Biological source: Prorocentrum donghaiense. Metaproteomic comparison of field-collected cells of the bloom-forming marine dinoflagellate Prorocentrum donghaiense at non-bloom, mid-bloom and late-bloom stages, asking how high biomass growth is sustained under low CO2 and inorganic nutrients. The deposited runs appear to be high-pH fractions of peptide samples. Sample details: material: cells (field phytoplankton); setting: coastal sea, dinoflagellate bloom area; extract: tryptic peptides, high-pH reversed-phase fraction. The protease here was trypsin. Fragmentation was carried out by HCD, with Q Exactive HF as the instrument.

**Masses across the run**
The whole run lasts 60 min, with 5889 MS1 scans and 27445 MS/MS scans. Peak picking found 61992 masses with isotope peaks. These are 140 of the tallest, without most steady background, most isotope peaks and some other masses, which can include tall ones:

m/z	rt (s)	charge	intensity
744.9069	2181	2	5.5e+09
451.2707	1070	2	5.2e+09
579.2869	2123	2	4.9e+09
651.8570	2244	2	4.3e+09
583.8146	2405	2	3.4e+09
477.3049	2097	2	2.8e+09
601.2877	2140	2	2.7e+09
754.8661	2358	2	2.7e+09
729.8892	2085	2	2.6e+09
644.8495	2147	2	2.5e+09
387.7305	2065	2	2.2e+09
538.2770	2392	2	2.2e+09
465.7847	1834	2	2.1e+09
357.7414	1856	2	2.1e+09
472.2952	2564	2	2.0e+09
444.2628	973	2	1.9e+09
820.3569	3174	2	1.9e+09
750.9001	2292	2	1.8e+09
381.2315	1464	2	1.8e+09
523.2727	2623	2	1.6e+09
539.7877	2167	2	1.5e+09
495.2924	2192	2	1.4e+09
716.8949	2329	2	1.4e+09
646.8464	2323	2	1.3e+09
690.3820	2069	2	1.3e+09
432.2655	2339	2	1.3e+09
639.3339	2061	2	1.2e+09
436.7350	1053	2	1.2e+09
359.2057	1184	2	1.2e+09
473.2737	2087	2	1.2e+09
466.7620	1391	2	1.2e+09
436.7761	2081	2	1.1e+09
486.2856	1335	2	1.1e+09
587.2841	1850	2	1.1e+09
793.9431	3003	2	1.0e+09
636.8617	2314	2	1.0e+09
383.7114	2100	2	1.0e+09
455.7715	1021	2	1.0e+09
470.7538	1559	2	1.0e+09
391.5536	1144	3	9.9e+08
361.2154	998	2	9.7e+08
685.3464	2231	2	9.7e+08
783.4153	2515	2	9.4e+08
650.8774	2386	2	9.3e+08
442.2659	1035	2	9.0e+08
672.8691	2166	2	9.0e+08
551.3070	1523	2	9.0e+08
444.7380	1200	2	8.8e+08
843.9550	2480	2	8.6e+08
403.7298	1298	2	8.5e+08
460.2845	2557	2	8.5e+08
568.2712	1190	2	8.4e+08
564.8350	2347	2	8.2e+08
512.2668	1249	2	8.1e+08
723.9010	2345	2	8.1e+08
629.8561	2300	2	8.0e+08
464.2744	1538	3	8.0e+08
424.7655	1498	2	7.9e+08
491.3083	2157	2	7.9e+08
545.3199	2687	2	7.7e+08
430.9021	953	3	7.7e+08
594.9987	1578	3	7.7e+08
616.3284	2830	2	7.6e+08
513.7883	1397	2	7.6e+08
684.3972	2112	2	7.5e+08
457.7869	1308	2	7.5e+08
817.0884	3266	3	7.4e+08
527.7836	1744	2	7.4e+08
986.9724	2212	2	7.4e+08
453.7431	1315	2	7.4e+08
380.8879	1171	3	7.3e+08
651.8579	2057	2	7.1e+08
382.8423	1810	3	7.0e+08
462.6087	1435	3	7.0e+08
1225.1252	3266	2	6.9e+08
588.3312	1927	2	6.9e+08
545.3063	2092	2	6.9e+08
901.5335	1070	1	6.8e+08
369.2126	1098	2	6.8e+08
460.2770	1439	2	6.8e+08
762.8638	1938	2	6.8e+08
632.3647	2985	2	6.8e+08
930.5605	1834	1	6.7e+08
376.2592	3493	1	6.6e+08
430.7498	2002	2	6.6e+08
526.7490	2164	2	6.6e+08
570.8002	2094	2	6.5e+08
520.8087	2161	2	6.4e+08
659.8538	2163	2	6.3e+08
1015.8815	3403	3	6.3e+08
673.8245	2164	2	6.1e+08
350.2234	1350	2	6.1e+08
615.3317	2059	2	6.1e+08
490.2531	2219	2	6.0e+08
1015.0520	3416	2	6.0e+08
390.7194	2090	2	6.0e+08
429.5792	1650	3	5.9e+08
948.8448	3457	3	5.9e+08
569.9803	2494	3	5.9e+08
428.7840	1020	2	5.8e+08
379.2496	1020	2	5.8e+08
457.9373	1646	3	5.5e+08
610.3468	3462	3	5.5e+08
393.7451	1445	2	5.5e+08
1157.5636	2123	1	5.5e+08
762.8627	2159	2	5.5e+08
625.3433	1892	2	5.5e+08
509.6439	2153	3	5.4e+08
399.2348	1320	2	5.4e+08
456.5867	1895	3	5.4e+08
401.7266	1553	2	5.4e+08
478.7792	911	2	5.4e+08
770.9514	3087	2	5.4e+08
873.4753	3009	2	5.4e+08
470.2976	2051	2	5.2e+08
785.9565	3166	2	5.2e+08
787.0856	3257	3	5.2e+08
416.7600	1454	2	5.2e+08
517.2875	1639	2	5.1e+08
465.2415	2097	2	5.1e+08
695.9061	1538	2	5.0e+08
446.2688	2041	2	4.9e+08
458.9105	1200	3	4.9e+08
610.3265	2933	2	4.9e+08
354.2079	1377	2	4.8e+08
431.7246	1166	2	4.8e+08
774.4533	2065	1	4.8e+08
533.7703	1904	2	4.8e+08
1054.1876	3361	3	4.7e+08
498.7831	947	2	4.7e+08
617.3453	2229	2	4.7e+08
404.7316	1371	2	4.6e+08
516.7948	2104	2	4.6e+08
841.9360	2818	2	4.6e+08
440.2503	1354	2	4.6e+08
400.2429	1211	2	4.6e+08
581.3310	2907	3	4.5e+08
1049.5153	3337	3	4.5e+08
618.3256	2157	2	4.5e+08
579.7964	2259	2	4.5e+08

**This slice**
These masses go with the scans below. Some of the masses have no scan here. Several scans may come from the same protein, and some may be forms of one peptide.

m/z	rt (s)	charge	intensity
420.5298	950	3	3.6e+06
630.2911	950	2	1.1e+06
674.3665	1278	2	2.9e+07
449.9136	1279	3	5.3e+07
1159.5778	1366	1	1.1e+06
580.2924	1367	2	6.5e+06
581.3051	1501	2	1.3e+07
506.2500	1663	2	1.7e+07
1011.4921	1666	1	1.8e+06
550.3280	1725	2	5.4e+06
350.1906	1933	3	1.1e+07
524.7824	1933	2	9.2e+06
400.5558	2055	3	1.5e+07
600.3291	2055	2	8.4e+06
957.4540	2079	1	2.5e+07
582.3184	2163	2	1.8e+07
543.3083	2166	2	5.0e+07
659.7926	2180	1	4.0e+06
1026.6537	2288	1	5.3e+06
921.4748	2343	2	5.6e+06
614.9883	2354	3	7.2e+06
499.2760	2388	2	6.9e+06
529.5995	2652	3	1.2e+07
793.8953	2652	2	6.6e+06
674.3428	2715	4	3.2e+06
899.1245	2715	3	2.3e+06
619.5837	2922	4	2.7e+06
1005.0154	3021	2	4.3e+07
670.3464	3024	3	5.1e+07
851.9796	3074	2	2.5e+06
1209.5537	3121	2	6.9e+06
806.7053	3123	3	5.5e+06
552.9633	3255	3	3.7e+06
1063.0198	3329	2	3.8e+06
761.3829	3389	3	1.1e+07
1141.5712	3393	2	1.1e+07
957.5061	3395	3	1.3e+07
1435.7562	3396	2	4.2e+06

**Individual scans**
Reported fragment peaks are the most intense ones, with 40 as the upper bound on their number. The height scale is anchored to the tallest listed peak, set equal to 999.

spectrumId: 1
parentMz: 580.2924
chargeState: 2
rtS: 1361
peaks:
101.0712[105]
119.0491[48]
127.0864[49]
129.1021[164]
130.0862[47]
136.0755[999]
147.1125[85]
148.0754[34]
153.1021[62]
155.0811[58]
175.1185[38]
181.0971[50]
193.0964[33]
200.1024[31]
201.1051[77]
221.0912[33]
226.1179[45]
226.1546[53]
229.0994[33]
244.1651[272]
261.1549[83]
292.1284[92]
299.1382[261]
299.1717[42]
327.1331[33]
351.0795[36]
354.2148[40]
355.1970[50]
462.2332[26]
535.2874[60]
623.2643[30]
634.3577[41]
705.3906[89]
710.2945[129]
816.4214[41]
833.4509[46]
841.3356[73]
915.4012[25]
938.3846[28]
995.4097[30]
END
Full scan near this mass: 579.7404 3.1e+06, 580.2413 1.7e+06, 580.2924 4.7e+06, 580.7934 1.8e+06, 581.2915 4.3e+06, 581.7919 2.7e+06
Call: YYQAVYQPK
Probability: 99%
Source protein: J domain-containing protein (PCOR1329_LOCUS54374, A0ABN9V6G2, Prorocentrum cordatum)
Fragment annotation:
- 136.0755: immonium Y
- 244.1651: y2
- 299.1382: a2
- 129.1021: y1-18
- 101.0712: immonium Q
- 292.1284: internal YQ
- 705.3906: y6
- 147.1125: y1
- 535.2874: y4
- 226.1546: y2-18
- 355.1970: y3-17
- 130.0862: y1-17
- 833.4509: y7
- 226.1179: internal QP
- 299.1717: internal QAV
- 634.3577: y5
- 816.4214: y7-17
- 354.2148: y3-18
- 327.1331: b2
- 200.1024: internal QA
- 462.2332: internal YQAV

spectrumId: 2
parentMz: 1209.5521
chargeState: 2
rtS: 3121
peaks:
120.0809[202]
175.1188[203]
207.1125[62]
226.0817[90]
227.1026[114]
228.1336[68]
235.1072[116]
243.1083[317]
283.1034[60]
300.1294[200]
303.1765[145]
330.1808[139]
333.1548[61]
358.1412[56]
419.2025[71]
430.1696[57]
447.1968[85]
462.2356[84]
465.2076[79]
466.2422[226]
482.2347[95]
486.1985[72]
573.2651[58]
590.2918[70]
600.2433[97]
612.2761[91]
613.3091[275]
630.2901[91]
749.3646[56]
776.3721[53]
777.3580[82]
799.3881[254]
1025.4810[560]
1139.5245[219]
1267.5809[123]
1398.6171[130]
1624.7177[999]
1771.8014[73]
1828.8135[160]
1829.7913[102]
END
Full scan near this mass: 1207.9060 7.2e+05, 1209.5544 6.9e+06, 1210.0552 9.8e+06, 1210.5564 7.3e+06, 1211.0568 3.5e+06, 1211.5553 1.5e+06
Call: FSINQGFPEMQNPEWFYQR
Probability: 99%
Source protein: Splicing factor SF3a60 binding domain-containing protein (PCOR1329_LOCUS67881, A0ABN9WJ88, Prorocentrum cordatum)
Fragment annotation:
- 1624.7177: y12
- 1025.4810: y7
- 243.1083: internal NQ
- 613.3091: y4
- 799.3881: y5
- 466.2422: y3
- 1139.5245: y8
- 175.1188: y1
- 120.0809: immonium F
- 300.1294: internal NQG
- 1828.8135: y14
- 303.1765: y2
- 330.1808: b3-18
- 1398.6171: y10
- 1267.5809: y9
- 235.1072: b2
- 227.1026: internal PE
- 600.2433: internal PEMQN
- 630.2901: b6-17
- 447.1968: internal NQGF
- 462.2356: b4
- 777.3580: b7-17
- 1771.8014: y13
- 486.1985: internal PEMQ
- 590.2918: b5
- 228.1336: internal IN
- 207.1125: a2
- 333.1548: internal QGF
- 573.2651: b5-17
- 358.1412: internal PEM
- 776.3721: b7-18

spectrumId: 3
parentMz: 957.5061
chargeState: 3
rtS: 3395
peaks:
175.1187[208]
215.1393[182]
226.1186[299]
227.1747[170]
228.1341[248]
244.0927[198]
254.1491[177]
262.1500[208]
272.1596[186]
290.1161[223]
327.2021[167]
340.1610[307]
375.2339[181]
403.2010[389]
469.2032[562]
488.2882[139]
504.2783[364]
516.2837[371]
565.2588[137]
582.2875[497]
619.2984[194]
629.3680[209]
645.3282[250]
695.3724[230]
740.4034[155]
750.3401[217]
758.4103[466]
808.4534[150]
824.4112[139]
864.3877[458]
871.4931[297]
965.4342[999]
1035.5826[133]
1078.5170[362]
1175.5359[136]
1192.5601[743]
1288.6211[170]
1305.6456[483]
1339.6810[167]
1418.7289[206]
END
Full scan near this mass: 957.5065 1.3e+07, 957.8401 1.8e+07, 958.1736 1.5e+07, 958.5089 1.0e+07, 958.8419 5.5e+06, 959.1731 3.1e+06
Call: ITGMLLELPQNELLLNLTNMDELSR
Probability: 99%
Source protein: PABC domain-containing protein (PCOR1329_LOCUS52051, A0ABN9UVH1, Prorocentrum cordatum)
Fragment annotation:
- 965.4342: y8
- 1192.5601: y10
- 469.2032: internal PQNE
- 582.2875: internal PQNEL
- 1305.6456: y11
- 758.4103: b7
- 864.3877: y7
- 403.2010: b4
- 516.2837: b5
- 504.2783: y4
- 1078.5170: y9
- 340.1610: internal PQN
- 226.1186: internal PQ
- 871.4931: b8
- 228.1341: internal LN
- 695.3724: internal PQNELL
- 290.1161: internal TGM
- 750.3401: y6
- 629.3680: b6
- 175.1187: y1
- 262.1500: y2
- 1418.7289: y12
- 244.0927: internal NE
- 619.2984: y5
- 272.1596: b3
- 215.1393: b2
- 375.2339: y3
- 254.1491: b3-18
- 227.1747: internal LL
- 1288.6211: y11-17
- 1339.6810: b12
- 740.4034: b7-18
- 488.2882: a5
- 1175.5359: y10-17

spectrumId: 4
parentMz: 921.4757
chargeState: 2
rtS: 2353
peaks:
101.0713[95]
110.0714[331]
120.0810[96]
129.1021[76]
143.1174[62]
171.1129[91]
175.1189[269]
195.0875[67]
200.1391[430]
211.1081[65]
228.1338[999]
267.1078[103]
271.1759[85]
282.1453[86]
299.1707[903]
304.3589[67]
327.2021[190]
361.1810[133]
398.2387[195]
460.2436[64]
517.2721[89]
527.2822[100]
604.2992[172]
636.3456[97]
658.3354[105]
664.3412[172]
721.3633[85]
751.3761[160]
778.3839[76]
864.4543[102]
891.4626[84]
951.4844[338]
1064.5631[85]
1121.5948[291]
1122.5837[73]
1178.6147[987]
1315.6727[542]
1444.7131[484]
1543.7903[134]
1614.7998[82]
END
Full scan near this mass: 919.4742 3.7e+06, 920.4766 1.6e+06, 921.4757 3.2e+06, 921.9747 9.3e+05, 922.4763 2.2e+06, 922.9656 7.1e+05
Call: NLAVEHGGLSLFSGVGER
Probability: 99%
Source protein: H(+)-transporting two-sector ATPase (atpB, A8CCZ5, Prorocentrum micans)
Fragment annotation:
- 228.1338: b2
- 1178.6147: y12
- 299.1707: b3
- 1315.6727: y13
- 1444.7131: y14
- 200.1391: a2
- 951.4844: y9
- 110.0714: immonium H
- 1121.5948: y11
- 175.1189: y1
- 398.2387: b4
- 604.2992: y6
- 664.3412: b6
- 751.3761: y7
- 1543.7903: y15
- 361.1810: y3
- 658.3354: y13^2
- 267.1078: internal EH
- 864.4543: y8
- 527.2822: b5
- 636.3456: a6
- 120.0810: immonium F
- 171.1129: internal AV
- 517.2721: y5
- 282.1453: b3-17
- 721.3633: b7
- 271.1759: a3
- 1064.5631: y10
- 891.4626: b9
- 1614.7998: y16
- 778.3839: b8
- 195.0875: internal HG
- 211.1081: b2-17
- 460.2436: y4
- 143.1174: internal AV-28

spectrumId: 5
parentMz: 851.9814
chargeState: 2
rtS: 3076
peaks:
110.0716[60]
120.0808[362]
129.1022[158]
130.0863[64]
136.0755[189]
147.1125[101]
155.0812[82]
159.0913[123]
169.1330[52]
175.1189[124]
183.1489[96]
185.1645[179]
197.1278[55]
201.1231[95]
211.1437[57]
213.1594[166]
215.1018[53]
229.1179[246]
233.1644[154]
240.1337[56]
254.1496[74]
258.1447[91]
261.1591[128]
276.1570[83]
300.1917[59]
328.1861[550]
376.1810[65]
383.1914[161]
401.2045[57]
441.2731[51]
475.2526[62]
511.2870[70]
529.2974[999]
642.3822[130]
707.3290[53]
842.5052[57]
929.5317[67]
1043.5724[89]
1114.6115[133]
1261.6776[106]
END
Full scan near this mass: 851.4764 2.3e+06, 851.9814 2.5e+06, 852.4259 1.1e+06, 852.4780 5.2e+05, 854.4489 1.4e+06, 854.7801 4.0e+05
Call: LDVLFANSSLLPGVEK as its M+1 isotope
Probability: 99%
Source protein: Riboflavin kinase (PCOR1329_LOCUS69473, A0ABN9WTA6, Prorocentrum cordatum)
Fragment annotation:
- 529.2974: y5
- 328.1861: b3
- 120.0808: immonium F
- 229.1179: b2
- 185.1645: internal VL-28
- 213.1594: internal VL
- 383.1914: internal PGVE
- 129.1022: y1-18
- 233.1644: internal LF-28
- 1114.6115: y11
- 642.3822: y6
- 261.1591: internal LF
- 1261.6776: y12
- 147.1125: y1
- 183.1489: internal LP-28
- 201.1231: a2
- 258.1447: y2-18
- 1043.5724: y10
- 276.1570: y2
- 155.0812: internal PG
- 254.1496: internal PGV
- 511.2870: y5-18
- 929.5317: y9
- 130.0863: y1-17
- 475.2526: internal DVLF
- 300.1917: a3
- 842.5052: y8
- 211.1437: internal LP
- 215.1018: internal DV
- 441.2731: b4

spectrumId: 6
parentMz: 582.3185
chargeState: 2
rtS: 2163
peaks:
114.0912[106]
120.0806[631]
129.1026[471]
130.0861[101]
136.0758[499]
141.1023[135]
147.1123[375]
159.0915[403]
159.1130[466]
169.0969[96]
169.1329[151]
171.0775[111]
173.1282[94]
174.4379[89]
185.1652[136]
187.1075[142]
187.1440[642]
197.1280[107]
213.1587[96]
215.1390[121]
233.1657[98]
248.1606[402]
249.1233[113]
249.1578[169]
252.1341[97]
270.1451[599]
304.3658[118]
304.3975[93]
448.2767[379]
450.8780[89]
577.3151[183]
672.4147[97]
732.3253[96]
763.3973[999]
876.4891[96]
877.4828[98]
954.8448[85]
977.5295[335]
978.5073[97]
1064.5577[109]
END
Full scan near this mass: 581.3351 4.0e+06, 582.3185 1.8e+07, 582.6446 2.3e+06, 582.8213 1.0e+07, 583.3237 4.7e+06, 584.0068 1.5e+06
Call: VSTLWETVTK
Probability: 99%
Source protein: Ubiquitin-activating enzyme E1 C-terminal domain-containing protein (PCOR1329_LOCUS72608, A0ABN9X1U1, Prorocentrum cordatum)
Fragment annotation:
- 763.3973: y6
- 187.1440: internal TL-28
- 270.1451: b3-18
- 129.1026: y1-18
- 159.1130: a2
- 159.0915: immonium W
- 248.1606: y2
- 448.2767: y4
- 147.1123: y1
- 977.5295: y8
- 577.3151: y5
- 187.1075: b2
- 215.1390: internal TL
- 1064.5577: y9
- 197.1280: internal TL-18
- 130.0861: y1-17
- 876.4891: y7
- 169.0969: b2-18

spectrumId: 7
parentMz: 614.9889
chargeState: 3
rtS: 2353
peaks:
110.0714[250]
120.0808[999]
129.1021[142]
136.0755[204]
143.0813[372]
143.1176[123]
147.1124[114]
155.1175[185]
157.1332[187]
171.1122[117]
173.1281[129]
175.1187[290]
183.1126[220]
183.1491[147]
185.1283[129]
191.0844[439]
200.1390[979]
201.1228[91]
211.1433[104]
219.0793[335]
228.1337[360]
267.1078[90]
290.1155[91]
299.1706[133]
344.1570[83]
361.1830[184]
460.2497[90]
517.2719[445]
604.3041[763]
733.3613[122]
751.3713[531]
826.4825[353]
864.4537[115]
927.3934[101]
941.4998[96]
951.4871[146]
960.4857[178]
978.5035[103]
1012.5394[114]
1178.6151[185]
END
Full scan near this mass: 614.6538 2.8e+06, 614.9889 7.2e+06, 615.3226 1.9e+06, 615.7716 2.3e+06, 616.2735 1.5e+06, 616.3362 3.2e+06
Call: NLAVEHGGLSLFSGVGER as its M+1 isotope
Probability: 99%
Source protein: H(+)-transporting two-sector ATPase (atpB, A8CCZ5, Prorocentrum micans)
Fragment annotation:
- 120.0808: immonium F
- 200.1390: a2
- 604.3041: y6
- 751.3713: y7
- 517.2719: y5
- 228.1337: b2
- 175.1187: y1
- 110.0714: immonium H
- 183.1126: internal LS-18
- 157.1332: internal LA-28
- 1178.6151: y12
- 361.1830: y3
- 960.4857: b10-18
- 951.4871: y9
- 299.1706: b3
- 173.1281: internal LS-28
- 185.1283: internal LA
- 143.1176: internal AV-28
- 733.3613: y7-18
- 171.1122: internal AV
- 864.4537: y8
- 978.5035: b10
- 201.1228: internal LS
- 460.2497: y4
- 267.1078: internal EH
- 344.1570: y3-17

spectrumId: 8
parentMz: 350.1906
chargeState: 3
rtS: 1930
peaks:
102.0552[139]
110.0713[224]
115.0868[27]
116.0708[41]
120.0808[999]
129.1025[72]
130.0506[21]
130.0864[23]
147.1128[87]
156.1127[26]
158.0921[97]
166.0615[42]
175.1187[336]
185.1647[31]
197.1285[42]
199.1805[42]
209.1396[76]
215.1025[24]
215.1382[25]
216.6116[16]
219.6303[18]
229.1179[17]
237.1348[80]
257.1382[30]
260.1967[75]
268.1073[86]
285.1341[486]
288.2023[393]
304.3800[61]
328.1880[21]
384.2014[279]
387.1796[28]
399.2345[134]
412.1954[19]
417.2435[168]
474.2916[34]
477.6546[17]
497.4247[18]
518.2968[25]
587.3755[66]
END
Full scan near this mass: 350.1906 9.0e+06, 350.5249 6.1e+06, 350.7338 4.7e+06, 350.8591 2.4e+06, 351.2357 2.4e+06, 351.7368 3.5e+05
Call: FHVFTEIR
Probability: 99%
Source protein: Glycoside hydrolase family 31 N-terminal domain-containing protein (PCOR1329_LOCUS2380, A0ABN9PFH8, Prorocentrum cordatum)
Fragment annotation:
- 120.0808: immonium F
- 285.1341: b2
- 288.2023: y2
- 175.1187: y1
- 384.2014: b3
- 110.0713: immonium H
- 417.2435: y3
- 102.0552: immonium E
- 399.2345: y3-18
- 158.0921: y1-17
- 237.1348: internal HV
- 209.1396: internal HV-28
- 257.1382: a2
- 518.2968: y4

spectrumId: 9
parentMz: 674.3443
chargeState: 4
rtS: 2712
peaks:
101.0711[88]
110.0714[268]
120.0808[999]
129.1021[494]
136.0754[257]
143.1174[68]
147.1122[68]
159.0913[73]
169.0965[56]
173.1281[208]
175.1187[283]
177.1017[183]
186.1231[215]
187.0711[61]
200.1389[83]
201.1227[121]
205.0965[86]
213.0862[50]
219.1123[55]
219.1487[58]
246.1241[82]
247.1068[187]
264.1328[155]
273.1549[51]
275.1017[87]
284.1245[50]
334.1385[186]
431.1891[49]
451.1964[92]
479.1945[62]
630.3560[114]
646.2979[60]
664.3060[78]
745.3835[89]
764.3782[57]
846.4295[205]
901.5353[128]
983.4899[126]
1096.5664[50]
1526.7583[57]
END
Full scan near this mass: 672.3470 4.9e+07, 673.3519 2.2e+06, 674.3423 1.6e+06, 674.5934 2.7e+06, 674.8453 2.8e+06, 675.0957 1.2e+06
Call: QYGFVSITSGKPDAFLHTDNILDR
Probability: 90%
Source protein: CSD domain-containing protein (PCOR1329_LOCUS16692, A0ABN9R257, Prorocentrum cordatum)
Fragment annotation:
- 120.0808: immonium F
- 175.1187: y1
- 110.0714: immonium H
- 136.0754: immonium Y
- 186.1231: internal GK
- 173.1281: internal SI-28
- 846.4295: y7
- 334.1385: internal DAF
- 177.1017: internal GF-28
- 264.1328: a2
- 983.4899: b9
- 201.1227: internal SI
- 630.3560: y5
- 745.3835: y6
- 101.0711: a1
- 275.1017: b2-17
- 205.0965: internal GF
- 664.3060: b6-18
- 479.1945: b4-17
- 187.0711: internal DA
- 1526.7583: y13
- 219.1123: internal AF
- 273.1549: internal SGK
- 284.1245: internal PDA
- 213.0862: internal PD
- 1096.5664: y9
- 431.1891: internal PDAF

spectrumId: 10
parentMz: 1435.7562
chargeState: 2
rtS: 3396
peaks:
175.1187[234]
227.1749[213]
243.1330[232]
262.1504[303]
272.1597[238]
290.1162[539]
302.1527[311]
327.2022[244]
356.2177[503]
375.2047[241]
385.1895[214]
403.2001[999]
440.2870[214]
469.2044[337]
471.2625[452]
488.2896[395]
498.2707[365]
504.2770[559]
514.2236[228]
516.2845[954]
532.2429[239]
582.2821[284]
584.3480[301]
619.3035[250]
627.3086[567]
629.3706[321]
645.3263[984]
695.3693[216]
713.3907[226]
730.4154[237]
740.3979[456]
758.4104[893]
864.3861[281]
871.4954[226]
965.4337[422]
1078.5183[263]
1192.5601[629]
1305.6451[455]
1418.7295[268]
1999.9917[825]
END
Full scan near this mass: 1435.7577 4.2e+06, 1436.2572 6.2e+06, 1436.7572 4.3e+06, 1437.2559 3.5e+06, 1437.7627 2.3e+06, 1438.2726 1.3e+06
The same neutral mass as scan 3, at another charge and at about the same time. Shared peaks include scan 3's y4, y5, y7, y8, y9, y10, y11 and y12.
Call: ITGMLLELPQNELLLNLTNMDELSR
Probability: 98%
Source protein: PABC domain-containing protein (PCOR1329_LOCUS52051, A0ABN9UVH1, Prorocentrum cordatum)
Fragment annotation:
- 403.2001: b4
- 516.2845: b5
- 758.4104: b7
- 1999.9917: y17
- 1192.5601: y10
- 504.2770: y4
- 290.1162: internal TGM
- 356.2177: internal LLE
- 740.3979: b7-18
- 1305.6451: y11
- 965.4337: y8
- 488.2896: a5
- 498.2707: b5-18
- 469.2044: internal PQNE
- 629.3706: b6
- 302.1527: internal GML
- 262.1504: y2
- 864.3861: y7
- 1418.7295: y12
- 1078.5183: y9
- 619.3035: y5
- 375.2047: a4
- 272.1597: b3
- 730.4154: a7
- 175.1187: y1
- 243.1330: internal LE
- 871.4954: b8
- 695.3693: internal PQNELL
- 385.1895: b4-18
- 227.1749: internal LL

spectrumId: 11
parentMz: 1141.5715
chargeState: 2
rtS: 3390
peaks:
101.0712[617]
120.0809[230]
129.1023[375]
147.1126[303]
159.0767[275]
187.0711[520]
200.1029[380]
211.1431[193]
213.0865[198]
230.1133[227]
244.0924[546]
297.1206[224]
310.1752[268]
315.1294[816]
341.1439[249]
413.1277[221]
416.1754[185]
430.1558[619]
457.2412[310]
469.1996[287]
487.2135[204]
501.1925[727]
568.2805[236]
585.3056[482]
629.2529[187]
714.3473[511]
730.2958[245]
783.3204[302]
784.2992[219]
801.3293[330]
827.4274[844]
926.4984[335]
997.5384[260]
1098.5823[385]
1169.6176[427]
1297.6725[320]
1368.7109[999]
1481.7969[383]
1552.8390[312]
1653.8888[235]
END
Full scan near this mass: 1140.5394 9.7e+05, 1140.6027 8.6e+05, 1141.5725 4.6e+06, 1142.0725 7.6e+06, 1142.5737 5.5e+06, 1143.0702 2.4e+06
Call: DAQDAQTAIAQATAVLEQFYK
Probability: 99%
Source protein: Uncharacterized protein (PCOR1329_LOCUS39461, A0ABN9TIN3, Prorocentrum cordatum)
Fragment annotation:
- 1368.7109: y12
- 827.4274: y6
- 315.1294: b3
- 501.1925: b5
- 430.1558: b4
- 101.0712: immonium Q
- 244.0924: internal QD
- 187.0711: b2
- 714.3473: y5
- 585.3056: y4
- 1169.6176: y10
- 1098.5823: y9
- 1481.7969: y13
- 200.1029: internal AQ
- 129.1023: y1-18
- 926.4984: y7
- 801.3293: b8
- 1297.6725: y11
- 1552.8390: y14
- 457.2412: y3
- 147.1126: y1
- 783.3204: b8-18
- 159.0767: a2
- 310.1752: y2
- 997.5384: y8
- 730.2958: b7
- 568.2805: y4-17
- 1653.8888: y15
- 120.0809: immonium F
- 230.1133: internal QT
- 297.1206: b3-18
- 413.1277: b4-17
- 784.2992: b8-17
- 629.2529: b6
- 416.1754: internal DAQT

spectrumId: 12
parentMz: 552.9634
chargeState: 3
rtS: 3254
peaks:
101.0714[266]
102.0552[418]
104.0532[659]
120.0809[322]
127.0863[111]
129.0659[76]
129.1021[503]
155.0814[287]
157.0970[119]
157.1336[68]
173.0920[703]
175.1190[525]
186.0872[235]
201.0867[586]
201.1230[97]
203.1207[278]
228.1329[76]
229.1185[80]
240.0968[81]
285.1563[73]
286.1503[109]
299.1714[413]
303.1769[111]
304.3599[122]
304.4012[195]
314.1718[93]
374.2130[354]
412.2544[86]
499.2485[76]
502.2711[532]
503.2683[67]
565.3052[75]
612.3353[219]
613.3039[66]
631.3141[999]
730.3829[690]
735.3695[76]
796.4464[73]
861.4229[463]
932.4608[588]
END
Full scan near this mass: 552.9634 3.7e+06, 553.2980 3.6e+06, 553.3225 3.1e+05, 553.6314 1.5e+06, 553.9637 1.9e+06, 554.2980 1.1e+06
Call: AELGQLLAMVEQAQR
Probability: 99%
Source protein: UDP-N-acetylglucosamine--peptide N-acetylglucosaminyltransferase SPINDLY (PCOR1329_LOCUS19127, A0ABN9RDA8, Prorocentrum cordatum)
Fragment annotation:
- 631.3141: y5
- 173.0920: a2
- 730.3829: y6
- 104.0532: immonium M
- 932.4608: y8
- 201.0867: b2
- 502.2711: y4
- 175.1190: y1
- 861.4229: y7
- 102.0552: immonium E
- 299.1714: internal LGQ
- 374.2130: y3
- 101.0714: immonium Q
- 186.0872: internal GQ
- 612.3353: b6
- 303.1769: y2
- 286.1503: y2-17
- 201.1230: internal VE-28
- 314.1718: b3
- 412.2544: internal LGQL
- 229.1185: internal VE
- 499.2485: b5
- 796.4464: b8
- 613.3039: y5-18

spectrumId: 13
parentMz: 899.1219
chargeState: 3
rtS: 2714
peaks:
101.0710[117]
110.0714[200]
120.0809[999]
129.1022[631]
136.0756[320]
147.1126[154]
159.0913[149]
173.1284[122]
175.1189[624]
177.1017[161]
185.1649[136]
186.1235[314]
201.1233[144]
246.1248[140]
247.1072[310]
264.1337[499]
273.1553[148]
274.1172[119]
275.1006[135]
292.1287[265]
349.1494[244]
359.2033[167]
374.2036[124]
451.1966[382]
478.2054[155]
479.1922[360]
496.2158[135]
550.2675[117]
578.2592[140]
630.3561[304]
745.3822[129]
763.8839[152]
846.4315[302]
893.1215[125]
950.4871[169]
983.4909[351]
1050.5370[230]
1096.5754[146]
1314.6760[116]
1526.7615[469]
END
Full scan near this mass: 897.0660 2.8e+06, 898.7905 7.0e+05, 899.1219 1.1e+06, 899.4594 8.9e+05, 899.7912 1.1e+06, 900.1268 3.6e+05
Call: QYGFVSITSGKPDAFLHTDNILDR as its M+1 isotope
Probability: 99%
Source protein: CSD domain-containing protein (PCOR1329_LOCUS16692, A0ABN9R257, Prorocentrum cordatum)
Fragment annotation:
- 120.0809: immonium F
- 175.1189: y1
- 264.1337: a2
- 1526.7615: y13
- 479.1922: b4-17
- 983.4909: b9
- 136.0756: immonium Y
- 186.1235: internal GK
- 630.3561: y5
- 846.4315: y7
- 292.1287: b2
- 349.1494: b3
- 1050.5370: y19^2
- 110.0714: immonium H
- 950.4871: y17^2
- 478.2054: b4-18
- 763.8839: y13^2
- 273.1553: internal SGK
- 1096.5754: y9
- 201.1233: internal SI
- 578.2592: b5-17
- 496.2158: b4
- 275.1006: b2-17
- 745.3822: y6
- 893.1215: p-17^3
- 374.2036: internal TSGK
- 173.1284: internal SI-28
- 274.1172: b2-18
- 101.0710: a1
- 1314.6760: y11

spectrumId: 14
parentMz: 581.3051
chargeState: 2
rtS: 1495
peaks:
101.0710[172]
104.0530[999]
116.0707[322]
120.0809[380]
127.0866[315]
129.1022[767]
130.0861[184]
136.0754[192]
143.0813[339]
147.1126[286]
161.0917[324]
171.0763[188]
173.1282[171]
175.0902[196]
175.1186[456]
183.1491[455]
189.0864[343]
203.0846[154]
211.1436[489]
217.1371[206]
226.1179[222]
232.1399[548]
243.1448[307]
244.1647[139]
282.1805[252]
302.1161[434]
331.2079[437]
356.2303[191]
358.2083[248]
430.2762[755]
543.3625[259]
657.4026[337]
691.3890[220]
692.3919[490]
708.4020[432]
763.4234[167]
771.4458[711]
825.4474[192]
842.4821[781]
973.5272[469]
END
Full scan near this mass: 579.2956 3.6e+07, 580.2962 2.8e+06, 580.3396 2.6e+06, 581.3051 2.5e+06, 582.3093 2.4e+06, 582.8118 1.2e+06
Call: STMANNIVVGR
Probability: 99%
Source protein: Amino acid transporter transmembrane domain-containing protein (PCOR1329_LOCUS42994, A0ABN9TWG3, Prorocentrum cordatum)
Fragment annotation:
- 104.0530: immonium M
- 842.4821: y8
- 430.2762: y4
- 771.4458: y7
- 232.1399: y2
- 973.5272: y9
- 175.1186: y1
- 331.2079: y3
- 302.1161: b3-18
- 189.0864: b2
- 657.4026: y6
- 161.0917: a2
- 543.3625: y5
- 175.0902: internal MA-28
- 171.0763: b2-18
- 203.0846: internal MA

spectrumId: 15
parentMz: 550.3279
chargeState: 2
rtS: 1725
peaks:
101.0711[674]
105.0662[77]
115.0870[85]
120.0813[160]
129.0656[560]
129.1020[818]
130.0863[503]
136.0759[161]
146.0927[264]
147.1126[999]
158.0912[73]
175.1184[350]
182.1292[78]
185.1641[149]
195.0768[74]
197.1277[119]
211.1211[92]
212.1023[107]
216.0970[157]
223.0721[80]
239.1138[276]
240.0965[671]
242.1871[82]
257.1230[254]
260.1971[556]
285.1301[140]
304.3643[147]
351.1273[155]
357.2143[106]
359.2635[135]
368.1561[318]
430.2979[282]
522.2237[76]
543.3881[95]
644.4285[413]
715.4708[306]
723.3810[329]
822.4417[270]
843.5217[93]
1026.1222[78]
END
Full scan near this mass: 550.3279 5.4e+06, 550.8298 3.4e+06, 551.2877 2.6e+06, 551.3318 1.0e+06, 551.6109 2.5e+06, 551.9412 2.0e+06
Call: QQQATLAVLK
Probability: 99%
Source protein: EF-hand domain-containing protein (PCOR1329_LOCUS58070, A0ABN9VHW6, Prorocentrum cordatum)
Fragment annotation:
- 147.1126: y1
- 129.1020: y1-18
- 101.0711: a1
- 240.0965: b2-17
- 260.1971: y2
- 130.0863: y1-17
- 644.4285: y6
- 723.3810: b7-18
- 368.1561: b3-17
- 715.4708: y7
- 430.2979: y4
- 239.1138: b2-18
- 822.4417: b8-18
- 257.1230: b2
- 359.2635: y3
- 357.2143: internal ATLA
- 543.3881: y5
- 843.5217: y8
- 242.1871: y2-18

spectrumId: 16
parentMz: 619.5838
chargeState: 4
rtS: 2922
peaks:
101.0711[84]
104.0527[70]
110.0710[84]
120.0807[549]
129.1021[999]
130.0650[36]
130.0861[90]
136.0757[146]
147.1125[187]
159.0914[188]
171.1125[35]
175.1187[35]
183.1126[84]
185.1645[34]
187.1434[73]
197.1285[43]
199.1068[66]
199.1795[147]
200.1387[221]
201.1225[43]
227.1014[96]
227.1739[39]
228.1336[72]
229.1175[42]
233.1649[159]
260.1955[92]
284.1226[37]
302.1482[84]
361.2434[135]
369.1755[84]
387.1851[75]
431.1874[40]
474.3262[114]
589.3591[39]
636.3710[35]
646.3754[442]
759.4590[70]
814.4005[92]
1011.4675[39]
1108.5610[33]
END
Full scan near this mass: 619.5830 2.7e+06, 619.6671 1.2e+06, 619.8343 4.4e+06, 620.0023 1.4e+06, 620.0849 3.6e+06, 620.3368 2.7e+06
Call: no confident match

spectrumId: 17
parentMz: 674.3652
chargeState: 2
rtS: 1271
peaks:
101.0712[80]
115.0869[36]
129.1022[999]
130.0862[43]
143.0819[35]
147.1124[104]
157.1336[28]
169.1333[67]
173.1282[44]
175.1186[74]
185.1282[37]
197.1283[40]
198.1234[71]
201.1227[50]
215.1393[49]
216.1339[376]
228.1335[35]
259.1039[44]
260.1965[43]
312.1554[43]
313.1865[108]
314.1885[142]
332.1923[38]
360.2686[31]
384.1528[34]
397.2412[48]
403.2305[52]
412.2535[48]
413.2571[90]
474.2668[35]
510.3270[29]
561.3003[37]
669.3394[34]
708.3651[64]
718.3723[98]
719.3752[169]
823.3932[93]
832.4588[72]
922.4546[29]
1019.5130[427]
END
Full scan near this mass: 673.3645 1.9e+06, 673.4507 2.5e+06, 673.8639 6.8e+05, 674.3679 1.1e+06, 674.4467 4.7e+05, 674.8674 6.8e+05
Call: ISKPVDFSAAGQK
Probability: 99%
Source protein: EIF3d (PCOR1329_LOCUS85606, A0ABN9YIQ7, Prorocentrum cordatum)
Fragment annotation:
- 129.1022: y1-18
- 1019.5130: y10
- 313.1865: internal SKP
- 147.1124: y1
- 823.3932: y8
- 101.0712: immonium Q
- 708.3651: y7
- 403.2305: y4
- 201.1227: b2
- 412.2535: internal SKPV
- 173.1282: a2
- 130.0862: y1-17
- 312.1554: internal PVD
- 332.1923: y3
- 561.3003: y6
- 474.2668: y5
- 922.4546: y9

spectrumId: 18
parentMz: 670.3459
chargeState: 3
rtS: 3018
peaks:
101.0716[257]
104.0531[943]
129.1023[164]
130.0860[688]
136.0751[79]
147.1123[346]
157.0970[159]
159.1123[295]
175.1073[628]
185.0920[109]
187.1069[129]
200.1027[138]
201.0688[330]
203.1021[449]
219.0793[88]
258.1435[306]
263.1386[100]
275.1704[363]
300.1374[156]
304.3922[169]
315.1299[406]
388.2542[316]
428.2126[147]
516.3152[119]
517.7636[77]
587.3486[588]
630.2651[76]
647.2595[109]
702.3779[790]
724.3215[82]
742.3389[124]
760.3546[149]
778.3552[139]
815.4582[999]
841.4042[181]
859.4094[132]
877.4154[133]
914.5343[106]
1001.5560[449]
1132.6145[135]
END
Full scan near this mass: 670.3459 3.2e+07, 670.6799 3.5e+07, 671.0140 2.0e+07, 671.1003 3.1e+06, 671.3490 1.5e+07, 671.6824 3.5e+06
Call: TTSGSGSSLVMSVLDAQIQK
Probability: 99%
Source protein: Proteasome subunit beta (PCOR1329_LOCUS60874, A0ABN9VSU4, Prorocentrum cordatum)
Fragment annotation:
- 815.4582: y7
- 104.0531: immonium M
- 702.3779: y6
- 130.0860: y1-17
- 175.1073: a2
- 587.3486: y5
- 203.1021: b2
- 1001.5560: y9
- 315.1299: internal DAQ
- 275.1704: y2
- 147.1123: y1
- 201.0688: internal MS-18
- 388.2542: y3
- 258.1435: y2-17
- 159.1123: internal SV-28
- 101.0716: immonium Q
- 129.1023: y1-18
- 428.2126: internal LDAQ
- 778.3552: b9
- 200.1027: internal AQ
- 877.4154: b10
- 859.4094: b10-18
- 187.1069: internal SV
- 516.3152: y4
- 647.2595: b8-18
- 185.0920: b2-18
- 914.5343: y8
- 219.0793: internal MS

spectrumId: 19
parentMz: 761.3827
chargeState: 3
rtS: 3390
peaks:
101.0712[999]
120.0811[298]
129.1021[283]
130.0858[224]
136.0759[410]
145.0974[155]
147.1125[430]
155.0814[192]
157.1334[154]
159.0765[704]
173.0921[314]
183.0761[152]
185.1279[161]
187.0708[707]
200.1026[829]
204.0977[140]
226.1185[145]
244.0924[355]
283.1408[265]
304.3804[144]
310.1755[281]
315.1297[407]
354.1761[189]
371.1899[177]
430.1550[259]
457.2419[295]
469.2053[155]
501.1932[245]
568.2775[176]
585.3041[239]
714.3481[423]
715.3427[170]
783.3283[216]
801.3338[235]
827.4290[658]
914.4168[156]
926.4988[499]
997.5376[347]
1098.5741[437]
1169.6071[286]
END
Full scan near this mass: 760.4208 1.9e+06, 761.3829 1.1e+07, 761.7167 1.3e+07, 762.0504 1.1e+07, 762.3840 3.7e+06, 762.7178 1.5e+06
The same neutral mass as scan 11, at another charge and at about the same time. Recurring here: that scan's y3, y4, y5, y6, y7, y8, y9 and y10.
Call: DAQDAQTAIAQATAVLEQFYK
Probability: 99%
Source protein: Uncharacterized protein (PCOR1329_LOCUS39461, A0ABN9TIN3, Prorocentrum cordatum)
Fragment annotation:
- 101.0712: immonium Q
- 200.1026: internal AQ
- 187.0708: b2
- 159.0765: a2
- 827.4290: y6
- 926.4988: y7
- 1098.5741: y9
- 147.1125: y1
- 714.3481: y5
- 136.0759: immonium Y
- 315.1297: b3
- 244.0924: internal QD
- 997.5376: y8
- 173.0921: internal TA
- 120.0811: immonium F
- 457.2419: y3
- 1169.6071: y10
- 129.1021: y1-18
- 310.1755: y2
- 430.1550: b4
- 501.1932: b5
- 585.3041: y4
- 801.3338: b8
- 130.0858: y1-17
- 783.3283: b8-18
- 155.0814: internal TA-18
- 371.1899: internal LEQ
- 568.2775: y4-17
- 185.1279: internal AI
- 914.4168: b9
- 145.0974: internal TA-28
- 157.1334: internal AI-28

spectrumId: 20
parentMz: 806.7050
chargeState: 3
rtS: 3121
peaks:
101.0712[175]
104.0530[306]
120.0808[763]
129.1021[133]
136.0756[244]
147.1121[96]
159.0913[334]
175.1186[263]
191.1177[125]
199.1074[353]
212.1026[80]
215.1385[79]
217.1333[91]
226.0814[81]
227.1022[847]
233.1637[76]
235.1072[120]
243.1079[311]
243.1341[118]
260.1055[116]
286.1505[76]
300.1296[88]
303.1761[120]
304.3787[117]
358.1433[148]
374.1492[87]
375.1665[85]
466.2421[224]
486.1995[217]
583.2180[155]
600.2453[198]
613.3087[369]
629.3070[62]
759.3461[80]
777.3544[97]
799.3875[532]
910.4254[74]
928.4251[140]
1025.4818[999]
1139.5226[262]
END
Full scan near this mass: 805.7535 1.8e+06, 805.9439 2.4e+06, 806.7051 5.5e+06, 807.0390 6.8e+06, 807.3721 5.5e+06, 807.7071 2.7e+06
Same neutral mass as scan 2, in a different charge state and at about the same time. The peaks in common include scan 2's b2, y1, y2, y3, y4, y5, y7 and y8.
Call: FSINQGFPEMQNPEWFYQR
Probability: 99%
Source protein: Splicing factor SF3a60 binding domain-containing protein (PCOR1329_LOCUS67881, A0ABN9WJ88, Prorocentrum cordatum)
Fragment annotation:
- 1025.4818: y7
- 227.1022: internal PE
- 120.0808: immonium F
- 799.3875: y5
- 613.3087: y4
- 199.1074: internal PE-28
- 159.0913: immonium W
- 243.1079: internal NQ
- 104.0530: immonium M
- 175.1186: y1
- 1139.5226: y8
- 136.0756: immonium Y
- 466.2421: y3
- 486.1995: internal PEMQ
- 600.2453: internal PEMQN
- 101.0712: immonium Q
- 358.1433: internal PEM
- 928.4251: y6
- 235.1072: b2
- 303.1761: y2
- 260.1055: internal MQ
- 777.3544: b7-17
- 300.1296: internal NQG
- 374.1492: internal MQN
- 212.1026: internal NP
- 286.1505: y2-17
- 910.4254: y6-18
- 629.3070: b6-18

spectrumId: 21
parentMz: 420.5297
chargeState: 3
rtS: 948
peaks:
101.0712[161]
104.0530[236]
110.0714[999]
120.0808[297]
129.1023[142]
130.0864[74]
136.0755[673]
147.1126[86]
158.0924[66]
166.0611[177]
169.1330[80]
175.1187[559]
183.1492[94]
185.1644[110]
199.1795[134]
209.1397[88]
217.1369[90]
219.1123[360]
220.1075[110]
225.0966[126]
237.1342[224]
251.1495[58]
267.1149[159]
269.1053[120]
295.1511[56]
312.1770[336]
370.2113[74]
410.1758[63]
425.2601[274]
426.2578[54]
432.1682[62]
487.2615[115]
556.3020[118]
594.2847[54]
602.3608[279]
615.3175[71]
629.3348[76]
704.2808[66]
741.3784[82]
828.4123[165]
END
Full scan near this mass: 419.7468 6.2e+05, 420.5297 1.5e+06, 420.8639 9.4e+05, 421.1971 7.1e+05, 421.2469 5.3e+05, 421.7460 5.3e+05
Call: YMHSGQMLHR
Probability: 99%
Source protein: Protein kinase domain-containing protein (PCOR1329_LOCUS54166, A0ABN9V5Q1, Prorocentrum cordatum)
Fragment annotation:
- 110.0714: immonium H
- 136.0755: immonium Y
- 175.1187: y1
- 312.1770: y2
- 425.2601: y3
- 104.0530: immonium M
- 828.4123: y7
- 101.0712: immonium Q
- 267.1149: a2
- 225.0966: internal HS
- 269.1053: internal MH
- 556.3020: y4
- 741.3784: y6
- 704.2808: b6
- 158.0924: y1-17
- 410.1758: internal HSGQ
- 432.1682: b3
- 251.1495: internal LH
- 295.1511: y2-17

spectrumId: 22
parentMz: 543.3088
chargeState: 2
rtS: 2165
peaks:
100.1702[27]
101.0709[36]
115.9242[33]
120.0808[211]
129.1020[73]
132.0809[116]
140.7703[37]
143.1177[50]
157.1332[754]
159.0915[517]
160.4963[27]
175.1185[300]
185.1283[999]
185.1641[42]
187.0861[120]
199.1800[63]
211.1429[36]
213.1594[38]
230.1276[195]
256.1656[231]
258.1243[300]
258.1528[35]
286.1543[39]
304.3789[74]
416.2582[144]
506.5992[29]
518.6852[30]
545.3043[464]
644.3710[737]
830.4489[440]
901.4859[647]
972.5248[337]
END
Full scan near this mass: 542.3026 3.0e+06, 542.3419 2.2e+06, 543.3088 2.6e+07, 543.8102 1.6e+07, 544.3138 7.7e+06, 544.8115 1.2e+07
Call: IAAWVEQLR
Probability: 99%
Source protein: Flavodoxin-like domain-containing protein (PCOR1329_LOCUS32409, A0ABN9ST96, Prorocentrum cordatum)
Fragment annotation:
- 185.1283: b2
- 157.1332: a2
- 644.3710: y5
- 901.4859: y7
- 159.0915: immonium W
- 545.3043: y4
- 830.4489: y6
- 972.5248: y8
- 258.1243: internal AW
- 175.1185: y1
- 256.1656: b3
- 230.1276: internal AW-28
- 416.2582: y3
- 286.1543: internal WV
- 101.0709: immonium Q

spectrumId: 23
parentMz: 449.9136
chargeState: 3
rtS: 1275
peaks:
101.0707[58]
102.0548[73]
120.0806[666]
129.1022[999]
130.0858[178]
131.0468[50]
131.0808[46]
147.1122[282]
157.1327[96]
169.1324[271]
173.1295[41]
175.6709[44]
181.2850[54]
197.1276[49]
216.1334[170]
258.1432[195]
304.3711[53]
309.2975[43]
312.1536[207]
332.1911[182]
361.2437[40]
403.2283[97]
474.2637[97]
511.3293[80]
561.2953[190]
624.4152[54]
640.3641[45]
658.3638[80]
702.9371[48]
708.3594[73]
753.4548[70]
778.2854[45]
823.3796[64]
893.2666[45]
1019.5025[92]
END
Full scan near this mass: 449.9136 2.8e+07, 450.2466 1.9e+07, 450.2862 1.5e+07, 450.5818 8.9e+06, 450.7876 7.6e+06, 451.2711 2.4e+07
Same neutral mass as scan 17, at another charge and at about the same time. The peaks in common include scan 17's y1, y3, y4, y5, y6, y7, y8 and y10.
Call: ISKPVDFSAAGQK
Probability: 99%
Source protein: EIF3d (PCOR1329_LOCUS85606, A0ABN9YIQ7, Prorocentrum cordatum)
Fragment annotation:
- 129.1022: y1-18
- 120.0806: immonium F
- 147.1122: y1
- 169.1324: internal PV-28
- 312.1536: internal PVD
- 258.1432: y2-17
- 561.2953: y6
- 332.1911: y3
- 130.0858: y1-17
- 216.1334: internal SK
- 403.2283: y4
- 474.2637: y5
- 1019.5025: y10
- 708.3594: y7
- 823.3796: y8
- 101.0707: immonium Q
- 197.1276: internal PV
- 640.3641: b6
- 173.1295: a2

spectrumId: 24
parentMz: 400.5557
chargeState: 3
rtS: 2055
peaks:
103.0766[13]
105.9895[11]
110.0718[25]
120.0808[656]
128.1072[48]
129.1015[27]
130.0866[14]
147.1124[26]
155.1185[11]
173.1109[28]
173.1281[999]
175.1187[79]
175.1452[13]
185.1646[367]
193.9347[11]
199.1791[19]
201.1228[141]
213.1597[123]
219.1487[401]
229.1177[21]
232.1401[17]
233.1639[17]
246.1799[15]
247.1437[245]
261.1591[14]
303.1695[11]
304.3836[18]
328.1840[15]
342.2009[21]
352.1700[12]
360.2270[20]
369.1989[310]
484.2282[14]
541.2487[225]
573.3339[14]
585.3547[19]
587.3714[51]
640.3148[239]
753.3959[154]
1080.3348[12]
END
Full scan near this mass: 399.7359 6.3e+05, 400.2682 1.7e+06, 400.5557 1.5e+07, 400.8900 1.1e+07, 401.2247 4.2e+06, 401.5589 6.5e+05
Call: SLFVIVGDHGR
Probability: 99%
Source protein: Reverse transcriptase domain-containing protein (PCOR1329_LOCUS4717, A0ABN9PPM0, Prorocentrum cordatum)
Fragment annotation:
- 173.1281: a2
- 120.0808: immonium F
- 219.1487: internal FV-28
- 185.1646: internal VI-28
- 369.1989: y3
- 247.1437: internal FV
- 640.3148: y6
- 541.2487: y5
- 753.3959: y7
- 201.1228: b2
- 213.1597: internal VI
- 175.1187: y1
- 110.0718: immonium H
- 360.2270: internal LFV
- 233.1639: internal LF-28
- 232.1401: y2
- 484.2282: y4
- 261.1591: internal LF
- 352.1700: y3-17

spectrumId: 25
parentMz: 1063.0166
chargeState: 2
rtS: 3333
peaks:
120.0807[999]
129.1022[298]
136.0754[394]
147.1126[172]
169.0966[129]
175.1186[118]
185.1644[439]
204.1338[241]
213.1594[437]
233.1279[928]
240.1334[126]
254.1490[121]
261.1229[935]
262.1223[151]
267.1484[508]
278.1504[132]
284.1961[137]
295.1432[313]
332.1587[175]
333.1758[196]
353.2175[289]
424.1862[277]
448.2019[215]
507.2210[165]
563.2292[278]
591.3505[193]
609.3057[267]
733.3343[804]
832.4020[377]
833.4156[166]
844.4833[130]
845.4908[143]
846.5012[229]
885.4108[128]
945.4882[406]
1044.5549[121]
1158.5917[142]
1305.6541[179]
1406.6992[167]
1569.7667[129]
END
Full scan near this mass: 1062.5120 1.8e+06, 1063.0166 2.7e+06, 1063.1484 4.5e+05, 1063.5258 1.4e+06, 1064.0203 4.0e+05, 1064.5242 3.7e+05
Call: FFPYYTFNVLVGIDDEGK as its M+1 isotope
Probability: 99%
Source protein: Proteasome subunit beta (PCOR1329_LOCUS60874, A0ABN9VSU4, Prorocentrum cordatum)
Fragment annotation:
- 120.0807: immonium F
- 261.1229: internal PY
- 233.1279: internal PY-28
- 733.3343: y7
- 267.1484: a2
- 185.1644: internal VL-28
- 213.1594: internal VL
- 945.4882: y9
- 136.0754: immonium Y
- 832.4020: y8
- 295.1432: b2
- 129.1022: y1-18
- 563.2292: y5
- 424.1862: internal PYY
- 204.1338: y2
- 448.2019: y4
- 333.1758: y3
- 1305.6541: y12
- 147.1126: y1
- 1406.6992: y13
- 1158.5917: y11
- 1569.7667: y14
- 1044.5549: y10

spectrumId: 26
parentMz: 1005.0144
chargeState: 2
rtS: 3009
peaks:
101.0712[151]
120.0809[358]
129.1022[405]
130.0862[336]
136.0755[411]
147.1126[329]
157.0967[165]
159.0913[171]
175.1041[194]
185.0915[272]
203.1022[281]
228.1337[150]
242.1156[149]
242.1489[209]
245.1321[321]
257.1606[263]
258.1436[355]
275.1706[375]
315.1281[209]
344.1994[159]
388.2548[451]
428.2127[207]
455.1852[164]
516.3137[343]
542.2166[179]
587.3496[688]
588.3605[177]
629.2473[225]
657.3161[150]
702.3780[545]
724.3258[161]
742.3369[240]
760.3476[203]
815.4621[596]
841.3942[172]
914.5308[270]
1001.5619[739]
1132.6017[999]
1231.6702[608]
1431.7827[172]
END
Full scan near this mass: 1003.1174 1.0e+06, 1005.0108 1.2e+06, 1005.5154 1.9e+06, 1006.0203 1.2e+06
The same neutral mass as scan 18, in a different charge state and at about the same time. The peaks in common include scan 18's y2, y3, y4, y5, y6, y7, y8 and y9.
Call: TTSGSGSSLVMSVLDAQIQK
Probability: 99%
Source protein: Proteasome subunit beta (PCOR1329_LOCUS60874, A0ABN9VSU4, Prorocentrum cordatum)
Fragment annotation:
- 1132.6017: y10
- 1001.5619: y9
- 587.3496: y5
- 1231.6702: y11
- 815.4621: y7
- 702.3780: y6
- 388.2548: y3
- 129.1022: y1-18
- 275.1706: y2
- 258.1436: y2-17
- 516.3137: y4
- 130.0862: y1-17
- 147.1126: y1
- 203.1022: b2
- 185.0915: b2-18
- 914.5308: y8
- 257.1606: y2-18
- 242.1489: internal QI
- 315.1281: internal DAQ
- 428.2127: internal LDAQ
- 760.3476: b9-18
- 1431.7827: y13
- 344.1994: internal LVM
- 101.0712: immonium Q

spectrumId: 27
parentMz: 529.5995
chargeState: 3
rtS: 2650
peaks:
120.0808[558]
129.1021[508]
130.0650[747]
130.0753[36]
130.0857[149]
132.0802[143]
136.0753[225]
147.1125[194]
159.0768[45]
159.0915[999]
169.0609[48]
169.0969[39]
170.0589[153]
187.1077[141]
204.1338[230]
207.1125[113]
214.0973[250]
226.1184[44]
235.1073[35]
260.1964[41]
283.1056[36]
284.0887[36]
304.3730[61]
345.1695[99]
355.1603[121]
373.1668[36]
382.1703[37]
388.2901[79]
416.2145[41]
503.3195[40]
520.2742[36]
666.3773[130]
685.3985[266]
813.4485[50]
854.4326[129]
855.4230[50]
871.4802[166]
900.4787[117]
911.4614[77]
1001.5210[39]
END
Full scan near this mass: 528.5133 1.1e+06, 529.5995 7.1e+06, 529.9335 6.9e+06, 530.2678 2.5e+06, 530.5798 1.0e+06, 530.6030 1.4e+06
Call: QGDVWTSFYDKIK
Probability: 99%
Source protein: Splicing factor SF3a60 binding domain-containing protein (PCOR1329_LOCUS67881, A0ABN9WJ88, Prorocentrum cordatum)
Fragment annotation:
- 159.0915: immonium W
- 120.0808: immonium F
- 129.1021: y1-18
- 136.0753: immonium Y
- 147.1125: y1
- 130.0857: y1-17
- 666.3773: y5
- 900.4787: y7
- 207.1125: internal SF-28
- 388.2901: y3
- 813.4485: y6
- 169.0609: b2-17
- 260.1964: y2
- 503.3195: y4
- 1001.5210: y8
- 382.1703: b4-18
- 520.2742: internal YDKI
- 283.1056: b3-18
- 284.0887: b3-17
- 235.1073: internal SF

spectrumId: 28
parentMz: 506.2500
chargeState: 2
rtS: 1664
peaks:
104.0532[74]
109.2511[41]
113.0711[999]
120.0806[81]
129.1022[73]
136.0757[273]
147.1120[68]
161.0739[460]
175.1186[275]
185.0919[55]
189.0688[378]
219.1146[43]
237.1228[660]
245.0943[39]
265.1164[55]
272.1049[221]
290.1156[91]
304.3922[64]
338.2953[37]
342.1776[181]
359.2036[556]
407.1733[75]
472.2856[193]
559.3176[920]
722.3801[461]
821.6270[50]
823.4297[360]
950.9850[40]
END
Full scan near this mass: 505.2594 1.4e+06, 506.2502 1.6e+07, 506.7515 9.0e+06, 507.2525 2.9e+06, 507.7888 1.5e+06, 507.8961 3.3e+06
Call: GMTYSLPSR
Probability: 99%
Source protein: dihydroxy-acid dehydratase (PCOR1329_LOCUS78487, A0ABN9XSH3, Prorocentrum cordatum)
Fragment annotation:
- 559.3176: y5
- 237.1228: internal TY-28
- 359.2036: y3
- 722.3801: y6
- 161.0739: a2
- 189.0688: b2
- 823.4297: y7
- 175.1186: y1
- 136.0757: immonium Y
- 272.1049: b3-18
- 472.2856: y4
- 342.1776: y3-17
- 290.1156: b3
- 104.0532: immonium M
- 265.1164: internal TY
- 185.0919: internal PS

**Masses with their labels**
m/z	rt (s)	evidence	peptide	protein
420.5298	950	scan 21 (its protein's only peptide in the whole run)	YMHSGQMLHR	Protein kinase domain-containing protein (A0ABN9V5Q1) (rests on one peptide)
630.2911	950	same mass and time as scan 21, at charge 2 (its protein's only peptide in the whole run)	YMHSGQMLHR	Protein kinase domain-containing protein (A0ABN9V5Q1) (rests on one peptide)
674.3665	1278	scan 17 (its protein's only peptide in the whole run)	ISKPVDFSAAGQK	EIF3d (A0ABN9YIQ7) (rests on one peptide)
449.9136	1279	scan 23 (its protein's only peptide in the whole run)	ISKPVDFSAAGQK	EIF3d (A0ABN9YIQ7) (rests on one peptide)
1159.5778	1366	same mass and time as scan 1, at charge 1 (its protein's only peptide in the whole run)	YYQAVYQPK	J domain-containing protein (A0ABN9V6G2) (rests on one peptide)
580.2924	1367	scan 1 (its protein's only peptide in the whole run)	YYQAVYQPK	J domain-containing protein (A0ABN9V6G2) (rests on one peptide)
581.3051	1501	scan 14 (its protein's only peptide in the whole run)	STMANNIVVGR	Amino acid transporter transmembrane domain-containing protein (A0ABN9TWG3) (rests on one peptide)
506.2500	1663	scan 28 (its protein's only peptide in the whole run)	GMTYSLPSR	dihydroxy-acid dehydratase (A0ABN9XSH3) (rests on one peptide)
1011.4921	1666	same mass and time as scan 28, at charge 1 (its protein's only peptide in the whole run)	GMTYSLPSR	dihydroxy-acid dehydratase (A0ABN9XSH3) (rests on one peptide)
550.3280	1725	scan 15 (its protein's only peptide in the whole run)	QQQATLAVLK	EF-hand domain-containing protein (A0ABN9VHW6) (rests on one peptide)
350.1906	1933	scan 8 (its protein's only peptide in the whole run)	FHVFTEIR	Glycoside hydrolase family 31 N-terminal domain-containing protein (A0ABN9PFH8) (rests on one peptide)
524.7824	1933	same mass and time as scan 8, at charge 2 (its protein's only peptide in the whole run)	FHVFTEIR	Glycoside hydrolase family 31 N-terminal domain-containing protein (A0ABN9PFH8) (rests on one peptide)
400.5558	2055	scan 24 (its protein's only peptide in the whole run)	SLFVIVGDHGR	Reverse transcriptase domain-containing protein (A0ABN9PPM0) (rests on one peptide)
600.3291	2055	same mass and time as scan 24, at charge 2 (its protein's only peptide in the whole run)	SLFVIVGDHGR	Reverse transcriptase domain-containing protein (A0ABN9PPM0) (rests on one peptide)
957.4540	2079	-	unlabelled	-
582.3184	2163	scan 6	VSTLWETVTK	Ubiquitin-activating enzyme E1 C-terminal domain-containing protein (A0ABN9X1U1)
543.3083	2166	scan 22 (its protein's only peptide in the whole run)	IAAWVEQLR	Flavodoxin-like domain-containing protein (A0ABN9ST96) (rests on one peptide)
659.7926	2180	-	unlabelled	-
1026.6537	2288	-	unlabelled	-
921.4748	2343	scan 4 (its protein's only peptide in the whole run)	NLAVEHGGLSLFSGVGER	atpB (rests on one peptide)
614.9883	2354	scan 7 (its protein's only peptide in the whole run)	NLAVEHGGLSLFSGVGER as its M+1 isotope	atpB (rests on one peptide)
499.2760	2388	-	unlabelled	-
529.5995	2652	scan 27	QGDVWTSFYDKIK	Splicing factor SF3a60 binding domain-containing protein (A0ABN9WJ88)
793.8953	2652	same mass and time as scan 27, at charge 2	QGDVWTSFYDKIK	Splicing factor SF3a60 binding domain-containing protein (A0ABN9WJ88)
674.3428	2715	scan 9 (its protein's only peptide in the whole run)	QYGFVSITSGKPDAFLHTDNILDR	CSD domain-containing protein (A0ABN9R257) (rests on one peptide)
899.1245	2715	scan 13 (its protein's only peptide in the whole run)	QYGFVSITSGKPDAFLHTDNILDR as its M+1 isotope	CSD domain-containing protein (A0ABN9R257) (rests on one peptide)
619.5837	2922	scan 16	unlabelled	-
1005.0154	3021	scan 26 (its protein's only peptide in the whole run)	TTSGSGSSLVMSVLDAQIQK	Proteasome subunit beta (A0ABN9VSU4) (rests on one peptide)
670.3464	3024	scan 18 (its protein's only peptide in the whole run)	TTSGSGSSLVMSVLDAQIQK	Proteasome subunit beta (A0ABN9VSU4) (rests on one peptide)
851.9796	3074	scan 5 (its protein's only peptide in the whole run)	LDVLFANSSLLPGVEK as its M+1 isotope	Riboflavin kinase (A0ABN9WTA6) (rests on one peptide)
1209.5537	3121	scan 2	FSINQGFPEMQNPEWFYQR	Splicing factor SF3a60 binding domain-containing protein (A0ABN9WJ88)
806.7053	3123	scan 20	FSINQGFPEMQNPEWFYQR	Splicing factor SF3a60 binding domain-containing protein (A0ABN9WJ88)
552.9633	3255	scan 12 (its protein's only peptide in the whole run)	AELGQLLAMVEQAQR	UDP-N-acetylglucosamine--peptide N-acetylglucosaminyltransferase SPINDLY (A0ABN9RDA8) (rests on one peptide)
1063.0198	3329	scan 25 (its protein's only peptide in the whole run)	FFPYYTFNVLVGIDDEGK as its M+1 isotope	Proteasome subunit beta (A0ABN9VSU4) (rests on one peptide)
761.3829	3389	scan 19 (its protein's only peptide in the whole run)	DAQDAQTAIAQATAVLEQFYK	Uncharacterized protein (A0ABN9TIN3) (rests on one peptide)
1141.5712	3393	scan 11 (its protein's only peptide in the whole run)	DAQDAQTAIAQATAVLEQFYK	Uncharacterized protein (A0ABN9TIN3) (rests on one peptide)
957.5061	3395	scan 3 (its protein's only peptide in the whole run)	ITGMLLELPQNELLLNLTNMDELSR	PABC domain-containing protein (A0ABN9UVH1) (rests on one peptide)
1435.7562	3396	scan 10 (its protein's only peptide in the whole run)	ITGMLLELPQNELLLNLTNMDELSR	PABC domain-containing protein (A0ABN9UVH1) (rests on one peptide)

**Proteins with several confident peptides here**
- Scans 2, 20 and 27: 2 peptides of Splicing factor SF3a60 binding domain-containing protein (PCOR1329_LOCUS67881, A0ABN9WJ88, Prorocentrum cordatum). These scans cover residues 60-72 and 81-99 of its 125 residues.
- Scans 18, 25 and 26: 2 peptides of Proteasome subunit beta (PCOR1329_LOCUS60874, A0ABN9VSU4, Prorocentrum cordatum). These scans cover residues 108-125 and 143-162 of its 219 residues.